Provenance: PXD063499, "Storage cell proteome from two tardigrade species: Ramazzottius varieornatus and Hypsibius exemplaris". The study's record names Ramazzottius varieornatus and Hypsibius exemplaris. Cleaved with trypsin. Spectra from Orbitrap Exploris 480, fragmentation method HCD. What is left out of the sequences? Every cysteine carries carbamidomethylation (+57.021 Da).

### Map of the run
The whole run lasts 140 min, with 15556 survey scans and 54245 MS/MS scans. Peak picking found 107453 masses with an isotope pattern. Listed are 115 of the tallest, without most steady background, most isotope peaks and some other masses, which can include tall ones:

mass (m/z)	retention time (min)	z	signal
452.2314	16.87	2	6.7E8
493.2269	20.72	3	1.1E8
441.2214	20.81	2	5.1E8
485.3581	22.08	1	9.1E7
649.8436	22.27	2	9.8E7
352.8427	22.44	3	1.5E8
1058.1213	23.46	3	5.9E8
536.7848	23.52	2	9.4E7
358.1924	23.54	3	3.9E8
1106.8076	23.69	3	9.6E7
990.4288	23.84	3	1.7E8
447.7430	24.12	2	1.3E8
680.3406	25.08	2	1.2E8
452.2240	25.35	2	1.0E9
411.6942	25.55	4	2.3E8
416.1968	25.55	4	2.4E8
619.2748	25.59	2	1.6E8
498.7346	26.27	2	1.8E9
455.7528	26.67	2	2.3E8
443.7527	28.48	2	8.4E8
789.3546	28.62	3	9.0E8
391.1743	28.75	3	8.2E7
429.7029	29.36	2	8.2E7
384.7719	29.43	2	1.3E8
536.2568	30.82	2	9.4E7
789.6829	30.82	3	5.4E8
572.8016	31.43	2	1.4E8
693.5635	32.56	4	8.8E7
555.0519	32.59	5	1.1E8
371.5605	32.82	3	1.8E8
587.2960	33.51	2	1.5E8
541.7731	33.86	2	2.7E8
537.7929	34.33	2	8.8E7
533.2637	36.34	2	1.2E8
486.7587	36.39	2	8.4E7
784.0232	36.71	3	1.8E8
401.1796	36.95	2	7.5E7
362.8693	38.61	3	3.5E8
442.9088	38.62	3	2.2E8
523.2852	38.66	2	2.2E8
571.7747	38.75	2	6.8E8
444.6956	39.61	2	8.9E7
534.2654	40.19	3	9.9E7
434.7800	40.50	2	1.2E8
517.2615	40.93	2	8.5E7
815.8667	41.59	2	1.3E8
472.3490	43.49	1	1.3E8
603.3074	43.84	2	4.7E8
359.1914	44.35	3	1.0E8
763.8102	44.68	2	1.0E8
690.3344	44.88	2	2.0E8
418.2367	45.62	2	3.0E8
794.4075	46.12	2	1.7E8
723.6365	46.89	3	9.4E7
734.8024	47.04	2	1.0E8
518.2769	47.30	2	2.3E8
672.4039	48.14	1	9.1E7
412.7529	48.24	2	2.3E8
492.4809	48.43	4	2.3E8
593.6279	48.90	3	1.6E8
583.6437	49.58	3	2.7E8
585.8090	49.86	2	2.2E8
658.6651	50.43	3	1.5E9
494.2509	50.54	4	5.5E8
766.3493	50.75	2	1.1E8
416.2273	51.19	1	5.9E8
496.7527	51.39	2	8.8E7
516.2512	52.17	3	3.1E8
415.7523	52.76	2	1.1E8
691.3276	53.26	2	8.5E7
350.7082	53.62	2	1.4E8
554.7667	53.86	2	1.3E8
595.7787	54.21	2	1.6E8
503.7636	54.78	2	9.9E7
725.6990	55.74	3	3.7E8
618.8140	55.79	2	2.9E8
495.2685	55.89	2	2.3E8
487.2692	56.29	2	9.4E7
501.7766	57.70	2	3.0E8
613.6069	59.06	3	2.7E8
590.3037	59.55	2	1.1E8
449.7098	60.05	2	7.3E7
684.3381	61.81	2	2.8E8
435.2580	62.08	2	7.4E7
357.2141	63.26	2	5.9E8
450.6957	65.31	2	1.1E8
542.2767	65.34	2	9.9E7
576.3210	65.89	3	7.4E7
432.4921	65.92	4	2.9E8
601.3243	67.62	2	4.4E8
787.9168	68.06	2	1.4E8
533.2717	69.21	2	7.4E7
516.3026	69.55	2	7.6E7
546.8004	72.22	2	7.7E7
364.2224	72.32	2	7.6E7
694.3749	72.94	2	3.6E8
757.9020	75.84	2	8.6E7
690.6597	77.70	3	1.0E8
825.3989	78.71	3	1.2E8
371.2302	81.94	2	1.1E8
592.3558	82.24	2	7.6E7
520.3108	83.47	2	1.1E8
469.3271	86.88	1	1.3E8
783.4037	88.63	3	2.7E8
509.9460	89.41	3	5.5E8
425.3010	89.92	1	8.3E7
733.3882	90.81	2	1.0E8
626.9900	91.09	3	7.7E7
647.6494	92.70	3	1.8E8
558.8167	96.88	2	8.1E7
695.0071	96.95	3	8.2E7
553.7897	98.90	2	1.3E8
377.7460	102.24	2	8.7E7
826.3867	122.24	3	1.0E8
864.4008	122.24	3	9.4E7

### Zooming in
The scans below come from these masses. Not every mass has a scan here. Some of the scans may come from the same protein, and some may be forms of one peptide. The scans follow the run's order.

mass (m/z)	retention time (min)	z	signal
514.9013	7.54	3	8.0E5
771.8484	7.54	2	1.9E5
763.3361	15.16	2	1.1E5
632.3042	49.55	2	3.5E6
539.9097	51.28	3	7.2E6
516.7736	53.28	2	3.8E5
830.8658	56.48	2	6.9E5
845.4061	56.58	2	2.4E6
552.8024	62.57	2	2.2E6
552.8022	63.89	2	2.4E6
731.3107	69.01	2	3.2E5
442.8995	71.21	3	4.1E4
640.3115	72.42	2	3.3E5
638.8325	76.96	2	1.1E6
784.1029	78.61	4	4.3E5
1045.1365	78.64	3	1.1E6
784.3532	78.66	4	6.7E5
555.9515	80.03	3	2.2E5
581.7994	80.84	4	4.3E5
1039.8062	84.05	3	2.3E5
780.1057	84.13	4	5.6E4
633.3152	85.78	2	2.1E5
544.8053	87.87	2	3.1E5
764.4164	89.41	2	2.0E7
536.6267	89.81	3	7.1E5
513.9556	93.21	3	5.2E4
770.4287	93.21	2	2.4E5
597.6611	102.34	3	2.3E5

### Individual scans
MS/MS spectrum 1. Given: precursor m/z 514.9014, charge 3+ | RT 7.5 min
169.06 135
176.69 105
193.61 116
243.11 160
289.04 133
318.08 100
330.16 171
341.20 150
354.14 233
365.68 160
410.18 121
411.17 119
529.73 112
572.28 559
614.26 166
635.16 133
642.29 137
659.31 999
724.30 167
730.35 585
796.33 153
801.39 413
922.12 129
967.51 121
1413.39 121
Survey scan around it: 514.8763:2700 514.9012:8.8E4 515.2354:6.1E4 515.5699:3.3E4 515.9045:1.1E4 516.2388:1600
Proposed peptide: QGGQGGEQAASGSSHGK, probability 90%
Matched peaks: y7 = 659.31, y8 = 730.35, y6 = 572.28, y9 = 801.39, b4-NH3 = 354.14, y7++ = 330.16, b8-H2O = 724.30, b7 = 614.26, b3 = 243.11, y8++ = 365.68, b9-NH3 = 796.33, y3 = 341.20, y7-NH3 = 642.29, b2-NH3 = 169.06, b5-H2O = 410.18, b5-NH3 = 411.17

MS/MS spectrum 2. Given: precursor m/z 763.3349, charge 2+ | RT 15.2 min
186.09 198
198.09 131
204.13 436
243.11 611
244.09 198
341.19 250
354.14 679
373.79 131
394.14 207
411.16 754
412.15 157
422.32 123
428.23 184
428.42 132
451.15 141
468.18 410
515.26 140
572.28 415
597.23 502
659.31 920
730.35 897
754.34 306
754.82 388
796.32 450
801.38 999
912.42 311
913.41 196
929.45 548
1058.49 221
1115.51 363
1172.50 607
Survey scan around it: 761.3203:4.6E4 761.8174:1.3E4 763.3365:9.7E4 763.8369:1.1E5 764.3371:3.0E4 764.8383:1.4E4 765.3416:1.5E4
Against scan 1, the neutral mass is about 17.03 Da lighter. The peaks in common include scan 1's y3, y6, y7, y8 and y9. Moved by the same mass: that scan's b7 to 597.23.
Proposed peptide: [-17.0265]-QGGQGGEQAASGSSHGK, probability 99%
Matched peaks: y9 = 801.38, y7 = 659.31, y8 = 730.35, b5 = 411.16, b4 = 354.14, internal-GGQ = 243.11, y10 = 929.45, b7 = 597.23, b9 = 796.32, y2 = 204.13, y6 = 572.28, b6 = 468.18, prec-NH3++ = 754.82, y12 = 1115.51, y10-NH3 = 912.42, prec-H2O++ = 754.34, y3 = 341.19, y11 = 1058.49, b5-NH3 = 394.14, internal-GQ = 186.09, internal-GGE = 244.09, y4 = 428.23, b6-NH3 = 451.15, y5 = 515.26, a3 = 198.09

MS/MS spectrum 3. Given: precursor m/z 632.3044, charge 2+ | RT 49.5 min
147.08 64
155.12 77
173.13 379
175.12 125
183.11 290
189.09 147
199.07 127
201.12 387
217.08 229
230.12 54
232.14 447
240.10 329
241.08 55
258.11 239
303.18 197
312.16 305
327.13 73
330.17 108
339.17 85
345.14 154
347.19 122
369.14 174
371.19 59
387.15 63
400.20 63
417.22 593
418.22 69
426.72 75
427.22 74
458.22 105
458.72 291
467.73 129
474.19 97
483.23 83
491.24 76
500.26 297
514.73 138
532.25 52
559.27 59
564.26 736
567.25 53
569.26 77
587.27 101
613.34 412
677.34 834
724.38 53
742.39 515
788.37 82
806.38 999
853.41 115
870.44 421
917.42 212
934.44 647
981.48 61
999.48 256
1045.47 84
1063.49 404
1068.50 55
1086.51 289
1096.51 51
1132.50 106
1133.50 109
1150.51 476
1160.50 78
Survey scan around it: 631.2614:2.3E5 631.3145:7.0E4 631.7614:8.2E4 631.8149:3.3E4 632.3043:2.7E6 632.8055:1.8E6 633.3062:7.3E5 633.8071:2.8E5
Proposed peptide: LSEQELM[+15.9949]NAGR, probability 99%
Matched peaks: y7 = 806.38, y6 = 677.34, y5 = 564.26, y8 = 934.44, y4 = 417.22, y7-CH4SO = 742.39, y10 = 1150.51, y2 = 232.14, y8-CH4SO = 870.44, y6-CH4SO = 613.34, y9 = 1063.49, b2 = 201.12, a2 = 173.13, internal-EQ-H2O = 240.10, b3-H2O = 312.16, y5-CH4SO = 500.26, y8-H2O++ = 458.72, b2-H2O = 183.11, y10-CH4SO = 1086.51, y9-CH4SO = 999.48, internal-EQ = 258.11, internal-SE = 217.08, y8-NH3 = 917.42, y3 = 303.18, internal-EQE-H2O = 369.14, internal-SEQ = 345.14, internal-SE-CO = 189.09, y8++ = 467.73, internal-SE-H2O = 199.07, y1 = 175.12, y10-H2O M+1 = 1133.50, b3 = 330.17, y10-H2O = 1132.50, b4 = 458.22, b5 = 587.27, internal-SEQE = 474.19, y6++ = 339.17, y9-H2O = 1045.47, y7-H2O = 788.37, b5-H2O = 569.26, internal-SEQ-H2O = 327.13, internal-EQE = 387.15, y4-NH3 = 400.20, internal-QEL = 371.19, a5 = 559.27, internal-EQ-CO = 230.12, y10-NH3++ = 567.25, y9++ = 532.25

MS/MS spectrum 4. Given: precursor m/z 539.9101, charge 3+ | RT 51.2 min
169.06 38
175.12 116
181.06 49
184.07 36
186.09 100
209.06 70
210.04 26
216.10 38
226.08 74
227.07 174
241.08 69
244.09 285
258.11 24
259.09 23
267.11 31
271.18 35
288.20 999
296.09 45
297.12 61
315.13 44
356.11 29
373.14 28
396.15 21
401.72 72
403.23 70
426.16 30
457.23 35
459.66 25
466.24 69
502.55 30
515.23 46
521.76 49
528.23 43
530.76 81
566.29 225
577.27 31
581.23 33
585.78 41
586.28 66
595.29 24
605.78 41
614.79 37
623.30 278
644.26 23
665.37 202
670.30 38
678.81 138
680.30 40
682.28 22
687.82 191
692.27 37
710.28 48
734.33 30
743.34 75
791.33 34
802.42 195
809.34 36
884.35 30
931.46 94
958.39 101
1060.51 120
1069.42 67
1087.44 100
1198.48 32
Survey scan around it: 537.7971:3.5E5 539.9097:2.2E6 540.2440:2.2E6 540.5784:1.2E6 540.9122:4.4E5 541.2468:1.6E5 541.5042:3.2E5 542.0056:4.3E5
Proposed peptide: DQEGQEEHVYDLR, probability 99%
Matched peaks: y2 = 288.20, b2 = 244.09, y10++ = 623.30, y4 = 566.29, y5 = 665.37, y6 = 802.42, y11++ = 687.82, b2-NH3 = 227.07, y11-H2O++ = 678.81, y8 = 1060.51, y1 = 175.12, internal-GQ = 186.09, y7 = 931.46, y8++ = 530.76, y12-NH3++ = 743.34, b2-H2O = 226.08, y6++ = 401.72, y3 = 403.23, internal-EE-H2O = 241.08, y7++ = 466.24, y9-NH3++ = 586.28, internal-QEG-H2O = 297.12, y8-H2O++ = 521.76, internal-HVYD = 515.23, internal-QEG = 315.13, y9-H2O++ = 585.78, a2 = 216.10, y10-NH3++ = 614.79, y2-NH3 = 271.18, y7-H2O++ = 457.23, internal-EH = 267.11, b3-NH3 = 356.11, b3 = 373.14, internal-QE = 258.11, internal-EE = 259.09, internal-EEH = 396.15

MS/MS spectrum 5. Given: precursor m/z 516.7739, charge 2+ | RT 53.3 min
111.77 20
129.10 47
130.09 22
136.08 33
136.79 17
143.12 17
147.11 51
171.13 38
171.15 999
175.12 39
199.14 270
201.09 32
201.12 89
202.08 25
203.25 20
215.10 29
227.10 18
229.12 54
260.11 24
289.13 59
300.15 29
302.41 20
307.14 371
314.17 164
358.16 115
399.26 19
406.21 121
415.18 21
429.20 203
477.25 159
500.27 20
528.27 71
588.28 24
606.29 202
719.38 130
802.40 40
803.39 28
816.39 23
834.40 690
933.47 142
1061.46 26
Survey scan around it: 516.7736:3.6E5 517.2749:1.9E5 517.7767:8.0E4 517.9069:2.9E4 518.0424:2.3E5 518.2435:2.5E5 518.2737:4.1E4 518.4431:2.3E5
Proposed peptide: VVDIEAVCK, probability 99%
Matched peaks: a2 = 171.15, y7 = 834.40, y2 = 307.14, b2 = 199.14, internal-DIEA = 429.20, y5 = 606.29, b3 = 314.17, y4 = 477.25, y8 = 933.47, y6 = 719.38, y3 = 406.21, internal-DIE = 358.16, internal-DI-CO = 201.12, y2-H2O = 289.13, internal-DI = 229.12, y1 = 147.11, y1-H2O = 129.10, internal-EA = 201.09, internal-EAV = 300.15, internal-VD = 215.10, internal-VC = 260.11, y5-H2O = 588.28, y7-H2O = 816.39, y1-NH3 = 130.09

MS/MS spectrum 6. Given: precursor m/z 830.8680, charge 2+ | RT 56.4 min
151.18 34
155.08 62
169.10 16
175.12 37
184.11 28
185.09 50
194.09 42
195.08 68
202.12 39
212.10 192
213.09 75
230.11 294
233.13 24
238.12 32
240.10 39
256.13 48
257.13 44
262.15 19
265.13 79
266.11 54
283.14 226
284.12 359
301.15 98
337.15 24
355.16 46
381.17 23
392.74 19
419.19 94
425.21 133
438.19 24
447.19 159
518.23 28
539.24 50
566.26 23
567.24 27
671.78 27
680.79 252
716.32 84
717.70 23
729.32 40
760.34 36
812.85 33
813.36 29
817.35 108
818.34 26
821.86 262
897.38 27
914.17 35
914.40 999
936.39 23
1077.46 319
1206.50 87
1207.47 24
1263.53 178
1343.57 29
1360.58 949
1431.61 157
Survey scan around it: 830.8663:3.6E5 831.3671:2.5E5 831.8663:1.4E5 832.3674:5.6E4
Proposed peptide: QTAPGEYPGGYDYSR, probability 99%
Matched peaks: y8 = 914.40, y12 = 1360.58, b3-NH3 = 284.12, y9 = 1077.46, b2 = 230.11, prec-H2O++ = 821.86, y12++ = 680.79, b3-H2O = 283.14, b2-H2O = 212.10, y11 = 1263.53, internal-PGEY = 447.19, y13 = 1431.61, y3 = 425.21, y7 = 817.35, b3 = 301.15, y10 = 1206.50, y13++ = 716.32, b2-NH3 = 213.09, internal-PG = 155.08, y9++ = 539.24, internal-APGE = 355.16, b7-H2O = 729.32, a2 = 202.12, y1 = 175.12, y6 = 760.34, b6-NH3 = 567.24, y8-NH3 = 897.38, b6-H2O = 566.26, b4-NH3 = 381.17, y2 = 262.15, internal-AP = 169.10

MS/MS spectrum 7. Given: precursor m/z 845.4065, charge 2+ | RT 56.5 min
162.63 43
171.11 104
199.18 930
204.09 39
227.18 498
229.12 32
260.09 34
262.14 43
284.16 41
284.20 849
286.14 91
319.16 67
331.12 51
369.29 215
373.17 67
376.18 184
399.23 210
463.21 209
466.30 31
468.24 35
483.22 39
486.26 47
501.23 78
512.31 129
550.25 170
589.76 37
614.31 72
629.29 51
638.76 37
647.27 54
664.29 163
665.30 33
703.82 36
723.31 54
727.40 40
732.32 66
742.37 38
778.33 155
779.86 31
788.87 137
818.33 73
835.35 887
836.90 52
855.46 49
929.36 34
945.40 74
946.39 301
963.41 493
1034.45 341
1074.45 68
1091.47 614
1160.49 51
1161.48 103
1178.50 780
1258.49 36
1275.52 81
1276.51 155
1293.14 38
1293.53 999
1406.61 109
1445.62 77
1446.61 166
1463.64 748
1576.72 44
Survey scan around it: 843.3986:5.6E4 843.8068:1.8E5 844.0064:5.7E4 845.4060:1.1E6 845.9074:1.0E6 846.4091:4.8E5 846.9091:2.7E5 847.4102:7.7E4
Proposed peptide: ILGLDSGAQGNNSSGGDK, probability 99%
Matched peaks: y14 = 1293.53, a2 = 199.18, y9 = 835.35, b3 = 284.20, y13 = 1178.50, y16 = 1463.64, y12 = 1091.47, b2 = 227.18, y10 = 963.41, y11 = 1034.45, y10-NH3 = 946.39, internal-LGLD = 399.23, y5 = 463.21, y4 = 376.18, y6 = 550.25, y16-NH3 = 1446.61, y7 = 664.29, y14-NH3 = 1276.51, y8 = 778.33, y17++ = 788.87, b5 = 512.31, y15 = 1406.61, internal-LG = 171.11, y13-NH3 = 1161.48, internal-GLD = 286.14, y14-H2O = 1275.52, y16-H2O = 1445.62, y10-H2O = 945.40, y9-NH3 = 818.33, y12-NH3 = 1074.45, internal-GLDS = 373.17, y3 = 319.16, y16++ = 732.32, y16-H2O++ = 723.31, y14++ = 647.27, internal-DSGA = 331.12, y13-H2O = 1160.49, b9 = 855.46, y17 = 1576.72, y2 = 262.14, b8 = 727.40, y13++ = 589.76, y14-NH3++ = 638.76, internal-DSG = 260.09, internal-LD = 229.12, y17-H2O++ = 779.86

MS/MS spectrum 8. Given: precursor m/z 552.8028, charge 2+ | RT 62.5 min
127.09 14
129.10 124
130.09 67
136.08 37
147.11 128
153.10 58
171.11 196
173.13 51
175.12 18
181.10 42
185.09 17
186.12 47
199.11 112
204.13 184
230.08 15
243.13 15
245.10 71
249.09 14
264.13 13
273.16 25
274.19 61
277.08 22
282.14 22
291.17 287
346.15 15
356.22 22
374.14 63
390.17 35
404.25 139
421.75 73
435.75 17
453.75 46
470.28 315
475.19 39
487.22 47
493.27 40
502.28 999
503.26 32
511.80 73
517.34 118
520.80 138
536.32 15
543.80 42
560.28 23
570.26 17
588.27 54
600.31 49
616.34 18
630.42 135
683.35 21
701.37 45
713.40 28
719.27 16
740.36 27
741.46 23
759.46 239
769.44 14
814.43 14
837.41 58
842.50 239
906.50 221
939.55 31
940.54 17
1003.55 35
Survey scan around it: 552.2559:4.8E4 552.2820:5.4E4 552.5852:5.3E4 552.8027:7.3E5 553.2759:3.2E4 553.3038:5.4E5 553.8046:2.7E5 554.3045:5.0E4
Proposed peptide: TPM[+15.9949]ELLLSGK, probability 99%
Matched peaks: y9++ = 502.28, y9-CH4SO++ = 470.28, y3 = 291.17, y7 = 759.46, y8-CH4SO = 842.50, y8 = 906.50, a2 = 171.11, y2 = 204.13, y4 = 404.25, prec-CH4SO++ = 520.80, y6 = 630.42, y1 = 147.11, y1-H2O = 129.10, y5 = 517.34, b2 = 199.11, y8-CH4SO++ = 421.75, internal-PM[+15.9949] = 245.10, y1-NH3 = 130.09, internal-PM[+15.9949]E = 374.14, b5 = 588.27, internal-PM[+15.9949]ELL = 600.31, y2-H2O = 186.12, internal-PM[+15.9949]EL = 487.22, y8++ = 453.75, prec-H2O++ = 543.80, b2-H2O = 181.10, y9-H2O++ = 493.27, b4 = 475.19, y9 = 1003.55, internal-M[+15.9949]EL = 390.17, y9-CH4SO = 939.55, internal-PM[+15.9949]ELLL = 713.40, y3-H2O = 273.16, y7-H2O = 741.46, internal-M[+15.9949]E = 277.08, b3-CH4SO = 282.14, internal-ELL = 356.22, b6-H2O = 683.35, b5-H2O = 570.26, internal-EL = 243.13, b3 = 346.15, internal-M[+15.9949]E-CO = 249.09

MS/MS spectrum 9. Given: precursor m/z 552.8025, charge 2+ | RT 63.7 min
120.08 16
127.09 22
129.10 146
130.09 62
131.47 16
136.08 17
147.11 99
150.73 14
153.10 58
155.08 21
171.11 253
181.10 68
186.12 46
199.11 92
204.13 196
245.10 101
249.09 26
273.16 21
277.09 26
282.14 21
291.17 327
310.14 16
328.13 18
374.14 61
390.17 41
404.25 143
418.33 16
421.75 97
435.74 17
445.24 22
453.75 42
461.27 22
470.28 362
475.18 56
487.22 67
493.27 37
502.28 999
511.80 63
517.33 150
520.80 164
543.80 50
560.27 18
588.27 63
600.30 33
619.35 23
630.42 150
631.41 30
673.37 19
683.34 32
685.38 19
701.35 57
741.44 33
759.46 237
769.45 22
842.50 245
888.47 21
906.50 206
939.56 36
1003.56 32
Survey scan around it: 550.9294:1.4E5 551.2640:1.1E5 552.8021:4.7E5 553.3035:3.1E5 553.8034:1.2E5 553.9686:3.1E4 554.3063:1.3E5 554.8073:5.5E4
Same precursor as scan 8. Recurring here: that scan's y4, y5, y6, y7, y8, y8++, y9 and y9++.
Proposed peptide: TPM[+15.9949]ELLLSGK, probability 99%
Matched peaks: y9++ = 502.28, y9-CH4SO++ = 470.28, y3 = 291.17, a2 = 171.11, y8-CH4SO = 842.50, y7 = 759.46, y8 = 906.50, y2 = 204.13, prec-CH4SO++ = 520.80, y6 = 630.42, y5 = 517.33, y1-H2O = 129.10, y4 = 404.25, internal-PM[+15.9949] = 245.10, y1 = 147.11, y8-CH4SO++ = 421.75, b2 = 199.11, b2-H2O = 181.10, internal-PM[+15.9949]EL = 487.22, b5 = 588.27, y1-NH3 = 130.09, internal-PM[+15.9949]E = 374.14, b6 = 701.35, b4 = 475.18, prec-H2O++ = 543.80, y2-H2O = 186.12, y8++ = 453.75, internal-M[+15.9949]EL = 390.17, y9-H2O++ = 493.27, y9-CH4SO = 939.56, y7-H2O = 741.44, y9 = 1003.56, b6-H2O = 683.34, internal-M[+15.9949]E = 277.09, y8-NH3++ = 445.24, b3-CH4SO = 282.14, y3-H2O = 273.16, b3-H2O = 328.13, a5 = 560.27

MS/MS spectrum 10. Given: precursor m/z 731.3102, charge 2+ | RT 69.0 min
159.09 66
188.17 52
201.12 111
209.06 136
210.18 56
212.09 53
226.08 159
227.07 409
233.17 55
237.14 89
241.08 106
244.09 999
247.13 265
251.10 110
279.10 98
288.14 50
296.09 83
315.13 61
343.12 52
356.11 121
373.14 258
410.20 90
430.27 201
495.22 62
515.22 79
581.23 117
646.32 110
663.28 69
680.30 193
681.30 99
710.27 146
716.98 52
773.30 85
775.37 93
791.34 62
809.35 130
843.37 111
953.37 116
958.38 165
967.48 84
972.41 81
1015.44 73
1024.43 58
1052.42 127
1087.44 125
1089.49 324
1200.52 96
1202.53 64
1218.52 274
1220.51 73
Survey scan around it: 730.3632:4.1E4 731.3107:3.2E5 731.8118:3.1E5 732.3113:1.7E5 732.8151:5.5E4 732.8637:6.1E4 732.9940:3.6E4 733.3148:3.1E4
Relative to scan 4, the neutral mass is about 156.10 Da lighter. Recurring here: scan 4's b2 and b3. Moved by the same mass: that scan's y3 to 247.13 (y2 here), y4 to 410.20 (y3 here), y6 to 646.32 (y5 here), y7 to 775.37 (y6 here).
Proposed peptide: DQEGQEEHVYDL, probability 99%
Matched peaks: b2 = 244.09, b2-NH3 = 227.07, y9 = 1089.49, y10 = 1218.52, y2 = 247.13, b3 = 373.14, b2-H2O = 226.08, b9 = 1052.42, b3-NH3 = 356.11, b8 = 953.37, internal-YD-CO = 251.10, y5 = 646.32, internal-YD = 279.10, y10-H2O = 1200.52, y6 = 775.37, y3 = 410.20, internal-HV = 237.14, internal-HVYD = 515.22, y8-NH3 = 1015.44, internal-EEHV = 495.22, internal-QEG = 315.13, a9 = 1024.43

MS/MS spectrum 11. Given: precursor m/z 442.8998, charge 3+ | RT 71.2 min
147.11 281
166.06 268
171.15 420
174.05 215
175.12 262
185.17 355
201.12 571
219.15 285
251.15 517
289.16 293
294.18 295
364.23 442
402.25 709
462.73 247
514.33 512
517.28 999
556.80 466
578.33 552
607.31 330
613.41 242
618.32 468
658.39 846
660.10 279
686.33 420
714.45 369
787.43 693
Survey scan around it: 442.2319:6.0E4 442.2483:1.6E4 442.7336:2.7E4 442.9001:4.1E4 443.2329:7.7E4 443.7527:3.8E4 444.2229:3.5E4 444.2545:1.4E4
Proposed peptide: IHLVDMTDLNR, probability 99%
Matched peaks: y4 = 517.28, y3 = 402.25, b5 = 578.33, b2 = 251.15, y5 = 618.32, b3 = 364.23, y10++ = 607.31, y2 = 289.16, y1 = 175.12

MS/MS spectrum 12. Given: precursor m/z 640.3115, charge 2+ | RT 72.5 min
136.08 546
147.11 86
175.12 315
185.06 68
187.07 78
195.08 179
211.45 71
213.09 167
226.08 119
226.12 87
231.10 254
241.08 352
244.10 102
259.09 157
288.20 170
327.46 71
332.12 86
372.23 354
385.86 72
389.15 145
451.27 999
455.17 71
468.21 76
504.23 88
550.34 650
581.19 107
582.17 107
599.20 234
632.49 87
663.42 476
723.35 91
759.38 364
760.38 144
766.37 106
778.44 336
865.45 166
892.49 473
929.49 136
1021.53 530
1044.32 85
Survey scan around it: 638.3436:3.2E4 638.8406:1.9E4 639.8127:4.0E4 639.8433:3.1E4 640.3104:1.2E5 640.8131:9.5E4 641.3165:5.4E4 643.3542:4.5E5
Proposed peptide: EEENDLVYLR, probability 99%
Matched peaks: y3 = 451.27, y4 = 550.34, imm(Y) = 136.08, y8 = 1021.53, y5 = 663.42, y7 = 892.49, b2-H2O = 241.08, y6 = 778.44, y1 = 175.12, a2 = 231.10, b5-H2O = 599.20, y2 = 288.20, b2 = 259.09, internal-EN-H2O = 226.08, internal-EN = 244.10

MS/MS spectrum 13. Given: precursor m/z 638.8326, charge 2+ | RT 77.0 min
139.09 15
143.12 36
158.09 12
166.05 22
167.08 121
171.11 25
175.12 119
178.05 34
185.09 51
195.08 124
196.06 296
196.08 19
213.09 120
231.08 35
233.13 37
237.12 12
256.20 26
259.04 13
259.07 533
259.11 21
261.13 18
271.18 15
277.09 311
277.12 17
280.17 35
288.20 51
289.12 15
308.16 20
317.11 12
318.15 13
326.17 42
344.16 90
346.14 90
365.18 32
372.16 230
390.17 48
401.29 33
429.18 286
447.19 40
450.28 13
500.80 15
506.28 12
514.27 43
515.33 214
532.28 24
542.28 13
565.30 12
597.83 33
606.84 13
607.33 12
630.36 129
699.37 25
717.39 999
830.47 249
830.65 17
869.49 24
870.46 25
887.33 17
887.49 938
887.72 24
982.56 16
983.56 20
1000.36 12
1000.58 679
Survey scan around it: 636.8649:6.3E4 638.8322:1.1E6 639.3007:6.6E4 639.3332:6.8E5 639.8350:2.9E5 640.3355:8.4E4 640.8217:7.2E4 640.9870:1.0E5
Proposed peptide: EM[+15.9949]LGISDNLIR, probability 99%
Matched peaks: y6 = 717.39, y8 = 887.49, y9 = 1000.58, b2-H2O = 259.07, b2 = 277.09, b4-H2O = 429.18, y7 = 830.47, b3-H2O = 372.16, y4 = 515.33, y5 = 630.36, b2-CH4SO = 213.09, y1 = 175.12, y2 = 288.20, b3 = 390.17, b3-CH4SO = 326.17, b4 = 447.19, internal-M[+15.9949]L-CO = 233.13, internal-LG-CO = 143.12, y3 = 401.29, y6-H2O = 699.37, y8-NH3 = 870.46, internal-LG = 171.11, y8-H2O = 869.49, y9-NH3 = 983.56, internal-M[+15.9949]L = 261.13, y9-H2O = 982.56, y2-NH3 = 271.18, y9++ = 500.80, prec-CH4SO++ = 606.84, internal-M[+15.9949]LG = 318.15, y1-NH3 = 158.09, y10-H2O++ = 565.30, internal-SDN = 317.11

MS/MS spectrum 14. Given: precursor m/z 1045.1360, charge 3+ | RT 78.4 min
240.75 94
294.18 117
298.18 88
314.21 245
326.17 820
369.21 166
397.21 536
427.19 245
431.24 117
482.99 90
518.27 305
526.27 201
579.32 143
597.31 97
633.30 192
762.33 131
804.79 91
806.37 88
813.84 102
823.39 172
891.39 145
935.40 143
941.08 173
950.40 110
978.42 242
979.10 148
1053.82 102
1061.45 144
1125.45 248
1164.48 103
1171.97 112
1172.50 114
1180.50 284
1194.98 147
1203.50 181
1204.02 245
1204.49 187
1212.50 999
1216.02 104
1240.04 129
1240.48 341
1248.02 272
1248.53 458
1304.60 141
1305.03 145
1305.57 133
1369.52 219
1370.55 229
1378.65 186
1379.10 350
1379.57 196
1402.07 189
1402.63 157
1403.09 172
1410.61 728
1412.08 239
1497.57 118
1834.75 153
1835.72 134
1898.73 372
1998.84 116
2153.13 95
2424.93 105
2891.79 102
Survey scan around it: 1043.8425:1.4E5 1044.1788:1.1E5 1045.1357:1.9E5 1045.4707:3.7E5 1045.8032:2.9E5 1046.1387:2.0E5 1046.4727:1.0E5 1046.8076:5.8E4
Proposed peptide: SIIPDIAPSNQVGSEQQEDM[+15.9949]SEEDSHFK, probability 99%
Matched peaks: y21++ = 1212.50, internal-IPD = 326.17, y25++ = 1410.61, internal-PDIA = 397.21, y22++ M+1 = 1248.53, y16 = 1898.73, y10 = 1240.48, y4 = 518.27, y21-CH4SO++ = 1180.50, y22++ = 1248.02, y9 = 1125.45, b3 = 314.21, y8 = 978.42, b26-NH3++ = 1412.08, y11 = 1369.52, y5 = 633.30, y25-NH3++ = 1402.07, y21-H2O++ = 1203.50, internal-IAPS = 369.21, y16-CH4SO = 1834.75, y7 = 891.39, y9-CH4SO = 1061.45, y6 = 762.33, y12 = 1497.57, y2 = 294.18, y3 = 431.24, y22-CH4SO++ = 1216.02

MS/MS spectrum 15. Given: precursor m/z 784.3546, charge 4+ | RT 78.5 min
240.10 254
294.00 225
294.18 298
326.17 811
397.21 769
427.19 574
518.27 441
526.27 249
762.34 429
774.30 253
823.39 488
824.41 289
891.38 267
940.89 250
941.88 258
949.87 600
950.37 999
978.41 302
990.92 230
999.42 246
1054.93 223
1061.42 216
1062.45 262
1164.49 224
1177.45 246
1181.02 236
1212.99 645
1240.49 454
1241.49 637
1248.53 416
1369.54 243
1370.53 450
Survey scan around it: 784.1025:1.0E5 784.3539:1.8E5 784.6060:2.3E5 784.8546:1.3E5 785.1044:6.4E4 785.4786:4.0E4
Proposed peptide: SIIPDIAPSNQVGSEQQEDM[+15.9949]SEEDSHFK via the M+1 peak, probability 75%; else SIIPDIAPSN[+0.9840]QVGSEQQEDM[+15.9949]SEEDSHFK, probability 10%
Matched peaks for the first candidate: y16++ M+1 = 950.37, internal-IPD = 326.17, internal-PDIA = 397.21, y10 M+1 = 1241.49, y16++ = 949.87, internal-PSNQ = 427.19, y10 = 1240.49, y4 = 518.27, y6 = 762.34, y8 = 978.41, y2 = 294.18, y7 = 891.38, y17++ = 999.42, y11 = 1369.54, y18-NH3++ = 1054.93

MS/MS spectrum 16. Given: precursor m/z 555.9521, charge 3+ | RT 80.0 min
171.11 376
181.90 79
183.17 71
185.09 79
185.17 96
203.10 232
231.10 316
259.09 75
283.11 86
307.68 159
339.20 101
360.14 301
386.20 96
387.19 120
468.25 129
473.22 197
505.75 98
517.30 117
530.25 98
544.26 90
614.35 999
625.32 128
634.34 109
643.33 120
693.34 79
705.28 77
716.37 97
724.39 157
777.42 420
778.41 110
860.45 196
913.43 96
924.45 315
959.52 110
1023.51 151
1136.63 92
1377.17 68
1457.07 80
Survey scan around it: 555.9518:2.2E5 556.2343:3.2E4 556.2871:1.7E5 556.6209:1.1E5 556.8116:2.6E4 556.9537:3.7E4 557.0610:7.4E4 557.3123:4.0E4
Proposed peptide: AVTEELVM[+15.9949]YPLQEK, probability 99%
Matched peaks: y5 = 614.35, y6 = 777.42, b2 = 171.11, internal-TE = 231.10, y7 = 924.45, internal-TEE = 360.14, internal-TE-CO = 203.10, internal-TEEL = 473.22, y7-CH4SO = 860.45, y5++ = 307.68, b7-H2O = 724.39, y8 = 1023.51, internal-PLQE = 468.25, b6-H2O = 625.32, y3-NH3 = 387.19, b6 = 643.33, y4 = 517.30, y8-CH4SO = 959.52, internal-PLQ = 339.20, b5 = 530.25, y3-H2O = 386.20, internal-EE = 259.09

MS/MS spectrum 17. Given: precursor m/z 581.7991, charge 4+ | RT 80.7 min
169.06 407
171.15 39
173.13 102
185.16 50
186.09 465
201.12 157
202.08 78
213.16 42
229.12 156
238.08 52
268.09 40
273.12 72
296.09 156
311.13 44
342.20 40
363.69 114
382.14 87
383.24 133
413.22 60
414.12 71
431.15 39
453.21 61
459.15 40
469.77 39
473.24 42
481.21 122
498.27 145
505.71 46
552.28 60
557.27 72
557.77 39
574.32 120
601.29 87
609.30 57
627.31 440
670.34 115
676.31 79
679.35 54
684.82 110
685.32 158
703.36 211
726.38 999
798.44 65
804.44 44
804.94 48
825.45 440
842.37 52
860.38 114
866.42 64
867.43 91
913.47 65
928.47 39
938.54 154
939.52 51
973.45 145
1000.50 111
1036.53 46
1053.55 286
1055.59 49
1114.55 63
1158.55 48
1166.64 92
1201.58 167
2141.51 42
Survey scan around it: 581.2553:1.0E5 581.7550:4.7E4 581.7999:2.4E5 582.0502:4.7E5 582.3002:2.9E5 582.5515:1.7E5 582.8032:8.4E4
Proposed peptide: GQSNSDKPGSSIIDLVVEDHVK, probability 99%
Matched peaks: y6 = 726.38, b2 = 186.09, y5 = 627.31, y7 = 825.45, b2-NH3 = 169.06, y9 = 1053.55, b14-H2O++ M+1 = 685.32, internal-SI = 201.12, internal-ID = 229.12, y8 = 938.54, y4 = 498.27, y3 = 383.24, internal-VEDH = 481.21, y6++ = 363.69, b14-H2O++ = 684.82, internal-SI-CO = 173.13, y10 = 1166.64, internal-EDH = 382.14, internal-SN = 202.08, b3 = 273.12, y7++ = 413.22, y5-H2O = 609.30, y15++ M+1 = 804.94, b12 = 1158.55, y9-NH3 = 1036.53, y15++ = 804.44, internal-IID = 342.20, y8++ = 469.77

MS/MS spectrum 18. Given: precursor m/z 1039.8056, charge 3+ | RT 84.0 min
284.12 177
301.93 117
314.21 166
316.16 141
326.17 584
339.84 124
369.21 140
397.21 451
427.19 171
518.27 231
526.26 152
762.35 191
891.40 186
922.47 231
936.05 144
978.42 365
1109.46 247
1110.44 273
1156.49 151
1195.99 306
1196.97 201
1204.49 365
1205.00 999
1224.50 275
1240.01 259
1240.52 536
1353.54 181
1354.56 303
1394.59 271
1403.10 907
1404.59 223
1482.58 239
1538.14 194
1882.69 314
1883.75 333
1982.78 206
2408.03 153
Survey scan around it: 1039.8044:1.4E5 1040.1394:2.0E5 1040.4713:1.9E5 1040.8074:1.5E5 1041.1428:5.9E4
Compared with scan 14, this peptide measures about 15.99 Da lighter. The peaks in common include that scan's b3, y4, y6, y7 and y8. Moved by the same mass, divided by the ion's charge: scan 14's y9 to 1109.46, y10 to 1224.50, y11 to 1353.54, y21++ to 1204.49, y22++ to 1240.01.
Proposed peptide: SIIPDIAPSNQVGSEQQEDMSEEDSHFK, probability 90%
Matched peaks: internal-IPD = 326.17, y22++ M+1 = 1240.52, y21++ = 1204.49, y8 = 978.42, y21-NH3++ = 1195.99, y10 = 1224.50, y22++ = 1240.01, y9 = 1109.46, y4 = 518.27, y6 = 762.35, y7 = 891.40, y11 = 1353.54, b3 = 314.21, y21 = 2408.03, internal-PSNQV = 526.26, internal-IAPS = 369.21

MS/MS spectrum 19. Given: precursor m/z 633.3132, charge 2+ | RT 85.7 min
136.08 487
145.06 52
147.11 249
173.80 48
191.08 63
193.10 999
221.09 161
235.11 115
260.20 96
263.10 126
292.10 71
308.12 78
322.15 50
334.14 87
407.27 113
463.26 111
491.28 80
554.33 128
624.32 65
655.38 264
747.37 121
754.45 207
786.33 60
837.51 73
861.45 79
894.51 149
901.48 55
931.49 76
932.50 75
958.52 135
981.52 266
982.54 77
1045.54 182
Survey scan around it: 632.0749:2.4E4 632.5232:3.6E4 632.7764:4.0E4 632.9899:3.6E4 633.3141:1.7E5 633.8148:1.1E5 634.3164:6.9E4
Proposed peptide: GYSGM[+15.9949]VTFFIK, probability 99%
Matched peaks: a2 = 193.10, imm(Y) = 136.08, y5 = 655.38, y1 = 147.11, y6 = 754.45, y9 = 1045.54, b2 = 221.09, y8-CH4SO = 894.51, y4 = 554.33, y3 = 407.27, y2 = 260.20, b3 = 308.12, internal-SGM[+15.9949] = 292.10, prec-H2O++ = 624.32, y7 = 901.48, internal-SG = 145.06

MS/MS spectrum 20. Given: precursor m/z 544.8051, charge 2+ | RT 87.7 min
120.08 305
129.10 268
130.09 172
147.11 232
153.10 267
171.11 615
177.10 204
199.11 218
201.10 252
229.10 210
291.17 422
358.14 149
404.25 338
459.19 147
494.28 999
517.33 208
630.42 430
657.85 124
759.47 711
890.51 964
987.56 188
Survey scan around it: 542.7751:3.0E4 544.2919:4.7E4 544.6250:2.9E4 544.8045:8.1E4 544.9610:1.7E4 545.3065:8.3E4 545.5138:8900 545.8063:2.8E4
Compared with scan 9, this peptide measures about 15.99 Da lighter. Recurring here: that scan's b2, y1, y3, y4, y5, y6 and y7. Shifted by that mass, divided by the ion's charge: that scan's b4 to 459.19, y8 to 890.51, y9 to 987.56, y9++ to 494.28.
Proposed peptide: TPMELLLSGK, probability 99%
Matched peaks: y9++ = 494.28, y8 = 890.51, y7 = 759.47, a2 = 171.11, y6 = 630.42, y3 = 291.17, y4 = 404.25, y1-H2O = 129.10, internal-PM-CO = 201.10, y1 = 147.11, b2 = 199.11, internal-PM = 229.10, y5 = 517.33, y9 = 987.56, y1-NH3 = 130.09, internal-PME = 358.14, b4 = 459.19

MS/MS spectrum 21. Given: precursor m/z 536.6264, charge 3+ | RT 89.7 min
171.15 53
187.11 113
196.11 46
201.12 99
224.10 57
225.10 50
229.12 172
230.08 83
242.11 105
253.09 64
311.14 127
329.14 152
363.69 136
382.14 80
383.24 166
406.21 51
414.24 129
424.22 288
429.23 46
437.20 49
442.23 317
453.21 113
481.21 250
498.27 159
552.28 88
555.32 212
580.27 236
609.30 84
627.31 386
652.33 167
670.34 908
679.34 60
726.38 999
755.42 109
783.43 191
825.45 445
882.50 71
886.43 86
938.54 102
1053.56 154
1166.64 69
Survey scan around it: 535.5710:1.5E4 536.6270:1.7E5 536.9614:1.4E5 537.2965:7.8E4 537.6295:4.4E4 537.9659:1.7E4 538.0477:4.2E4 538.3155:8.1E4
Against scan 17, the neutral mass is about 716.31 Da lighter. Shared peaks include scan 17's y4, y5, y6, y6++, y7, y8, y9 and y10.
Proposed peptide: PGSSIIDLVVEDHVK, probability 99%
Matched peaks: y6 = 726.38, b7 = 670.34, y7 = 825.45, y5 = 627.31, b5 = 442.23, b5-H2O = 424.22, internal-VEDH = 481.21, b6 = 555.32, b8 = 783.43, internal-ID = 229.12, b7-H2O = 652.33, y3 = 383.24, y4 = 498.27, y9 = 1053.56, b4 = 329.14, y6++ = 363.69, a5 = 414.24, b4-H2O = 311.14, b3 = 242.11, y8 = 938.54, internal-SI = 201.12, y5-H2O = 609.30, internal-EDH = 382.14, b9 = 882.50, y10 = 1166.64, internal-DH = 253.09, b3-H2O = 224.10, internal-DH-CO = 225.10

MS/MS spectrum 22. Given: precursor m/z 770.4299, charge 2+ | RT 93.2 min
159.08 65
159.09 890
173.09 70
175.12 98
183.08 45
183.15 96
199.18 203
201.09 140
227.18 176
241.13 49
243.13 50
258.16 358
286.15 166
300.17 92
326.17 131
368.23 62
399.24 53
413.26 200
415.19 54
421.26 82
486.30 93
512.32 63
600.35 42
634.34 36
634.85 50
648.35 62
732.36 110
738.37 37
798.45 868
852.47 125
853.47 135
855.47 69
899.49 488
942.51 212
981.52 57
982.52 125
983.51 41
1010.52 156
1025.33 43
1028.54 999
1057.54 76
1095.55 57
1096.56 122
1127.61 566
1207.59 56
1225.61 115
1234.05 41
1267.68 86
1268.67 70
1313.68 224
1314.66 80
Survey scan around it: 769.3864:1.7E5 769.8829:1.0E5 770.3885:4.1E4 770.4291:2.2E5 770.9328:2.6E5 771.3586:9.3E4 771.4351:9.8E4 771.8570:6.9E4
Proposed peptide: LLWVETPTNPTLR, probability 99%
Matched peaks: y9 = 1028.54, imm(W) = 159.09, y7 = 798.45, y10 = 1127.61, y8 = 899.49, internal-WV-CO = 258.16, y11 = 1313.68, a2 = 199.18, b3 = 413.26, b2 = 227.18, internal-WV = 286.15, y9-H2O = 1010.52, y1 = 175.12, y4 = 486.30, internal-LW = 300.17, b4 = 512.32, internal-LWV = 399.24, y5 = 600.35
Likely also present: EALENEGFQVFVR, charge 2, m/z 769.39; its peaks: b2 = 201.09, y3 = 421.26, y7 = 852.47, y8 = 981.52, y9 = 1095.55

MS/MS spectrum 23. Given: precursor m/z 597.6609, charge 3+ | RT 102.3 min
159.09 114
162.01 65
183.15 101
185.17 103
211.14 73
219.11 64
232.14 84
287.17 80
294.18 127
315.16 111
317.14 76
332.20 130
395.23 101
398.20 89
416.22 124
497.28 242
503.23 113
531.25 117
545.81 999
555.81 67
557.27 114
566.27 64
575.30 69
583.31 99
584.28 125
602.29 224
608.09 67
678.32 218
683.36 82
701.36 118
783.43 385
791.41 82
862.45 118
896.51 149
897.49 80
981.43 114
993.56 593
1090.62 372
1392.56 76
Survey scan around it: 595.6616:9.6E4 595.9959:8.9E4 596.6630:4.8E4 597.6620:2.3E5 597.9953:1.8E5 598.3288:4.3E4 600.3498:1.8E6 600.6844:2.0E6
Proposed peptide: WTSGAVVPPISLSTTFK, probability 99%
Matched peaks: y10++ = 545.81, y9 = 993.56, y7 = 783.43, y10 = 1090.62, y9++ = 497.28, b6 = 602.29, y8 = 896.51, y2 = 294.18, b6-H2O = 584.28, b7 = 701.36, imm(W) = 159.09, b5 = 503.23, internal-SGAV = 315.16, internal-PI-CO = 183.15, y3 = 395.23, y5 = 583.31, internal-PI = 211.14, y5-NH3 = 566.27

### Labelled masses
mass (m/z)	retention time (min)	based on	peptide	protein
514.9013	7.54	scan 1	QGGQGGEQAASGSSHGK	Hemerythrin-like domain-containing protein (A0A1D1W3T7)
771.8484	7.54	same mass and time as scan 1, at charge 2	QGGQGGEQAASGSSHGK	Hemerythrin-like domain-containing protein (A0A1D1W3T7)
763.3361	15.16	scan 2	[-17.0265]-QGGQGGEQAASGSSHGK	Hemerythrin-like domain-containing protein (A0A1D1W3T7)
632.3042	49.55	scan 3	LSEQELM[+15.9949]NAGR	Hemerythrin-like domain-containing protein (A0A1D1W3T7)
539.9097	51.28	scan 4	DQEGQEEHVYDLR	Hemerythrin-like domain-containing protein (A0A1D1W3T7)
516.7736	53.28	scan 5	VVDIEAVCK	cystathionine gamma-lyase (A0A1D1VT89)
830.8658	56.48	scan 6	QTAPGEYPGGYDYSR	cystathionine gamma-lyase (A0A1D1VT89)
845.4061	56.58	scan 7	ILGLDSGAQGNNSSGGDK	Hemerythrin-like domain-containing protein (A0A1D1W3T7)
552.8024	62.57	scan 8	TPM[+15.9949]ELLLSGK	Hemerythrin-like domain-containing protein (A0A1D1W3T7)
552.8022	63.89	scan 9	TPM[+15.9949]ELLLSGK	Hemerythrin-like domain-containing protein (A0A1D1W3T7)
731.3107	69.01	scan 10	DQEGQEEHVYDL	Hemerythrin-like domain-containing protein (A0A1D1W3T7)
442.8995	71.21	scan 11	IHLVDMTDLNR	cystathionine gamma-lyase (A0A1D1VT89)
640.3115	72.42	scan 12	EEENDLVYLR	Hemerythrin-like domain-containing protein (A0A1D1W3T7)
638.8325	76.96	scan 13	EM[+15.9949]LGISDNLIR	cystathionine gamma-lyase (A0A1D1VT89)
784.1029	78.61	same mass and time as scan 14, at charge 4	SIIPDIAPSNQVGSEQQEDM[+15.9949]SEEDSHFK	Hemerythrin-like domain-containing protein (A0A1D1W3T7)
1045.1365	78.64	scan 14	SIIPDIAPSNQVGSEQQEDM[+15.9949]SEEDSHFK	Hemerythrin-like domain-containing protein (A0A1D1W3T7)
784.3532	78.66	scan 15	SIIPDIAPSNQVGSEQQEDM[+15.9949]SEEDSHFK via the M+1 peak (uncertain)	Hemerythrin-like domain-containing protein (A0A1D1W3T7)
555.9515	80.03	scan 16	AVTEELVM[+15.9949]YPLQEK	Hemerythrin-like domain-containing protein (A0A1D1W3T7)
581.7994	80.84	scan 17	GQSNSDKPGSSIIDLVVEDHVK	Hemerythrin-like domain-containing protein (A0A1D1W3T7)
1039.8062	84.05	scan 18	SIIPDIAPSNQVGSEQQEDMSEEDSHFK	Hemerythrin-like domain-containing protein (A0A1D1W3T7)
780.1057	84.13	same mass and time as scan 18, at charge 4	SIIPDIAPSNQVGSEQQEDMSEEDSHFK	Hemerythrin-like domain-containing protein (A0A1D1W3T7)
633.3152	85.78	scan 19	GYSGM[+15.9949]VTFFIK	cystathionine gamma-lyase (A0A1D1VT89)
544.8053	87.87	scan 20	TPMELLLSGK	Hemerythrin-like domain-containing protein (A0A1D1W3T7)
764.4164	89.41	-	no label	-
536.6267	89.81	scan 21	PGSSIIDLVVEDHVK	Hemerythrin-like domain-containing protein (A0A1D1W3T7)
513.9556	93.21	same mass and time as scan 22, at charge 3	LLWVETPTNPTLR	cystathionine gamma-lyase (A0A1D1VT89)
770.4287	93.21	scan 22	LLWVETPTNPTLR	cystathionine gamma-lyase (A0A1D1VT89)
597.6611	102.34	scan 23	WTSGAVVPPISLSTTFK	cystathionine gamma-lyase (A0A1D1VT89)

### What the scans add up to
- Scans 1, 2, 3, 4, 7, 8, 9, 10, 12, 14, 15, 16, 17, 18, 20 and 21: 11 peptides of Hemerythrin-like domain-containing protein (RvY_17842-1, A0A1D1W3T7). These scans cover residues 18-34, 43-64, 95-108, 162-171, 174-184, 191-228, 234-251 and 376-388 of its 498 residues.
- Scans 5, 6, 11, 13, 19, 22 and 23: 7 peptides of cystathionine gamma-lyase (RvY_12435-1, A0A1D1VT89). These scans cover residues 77-108, 178-188, 199-220, 357-367 and 413-423 of its 467 residues.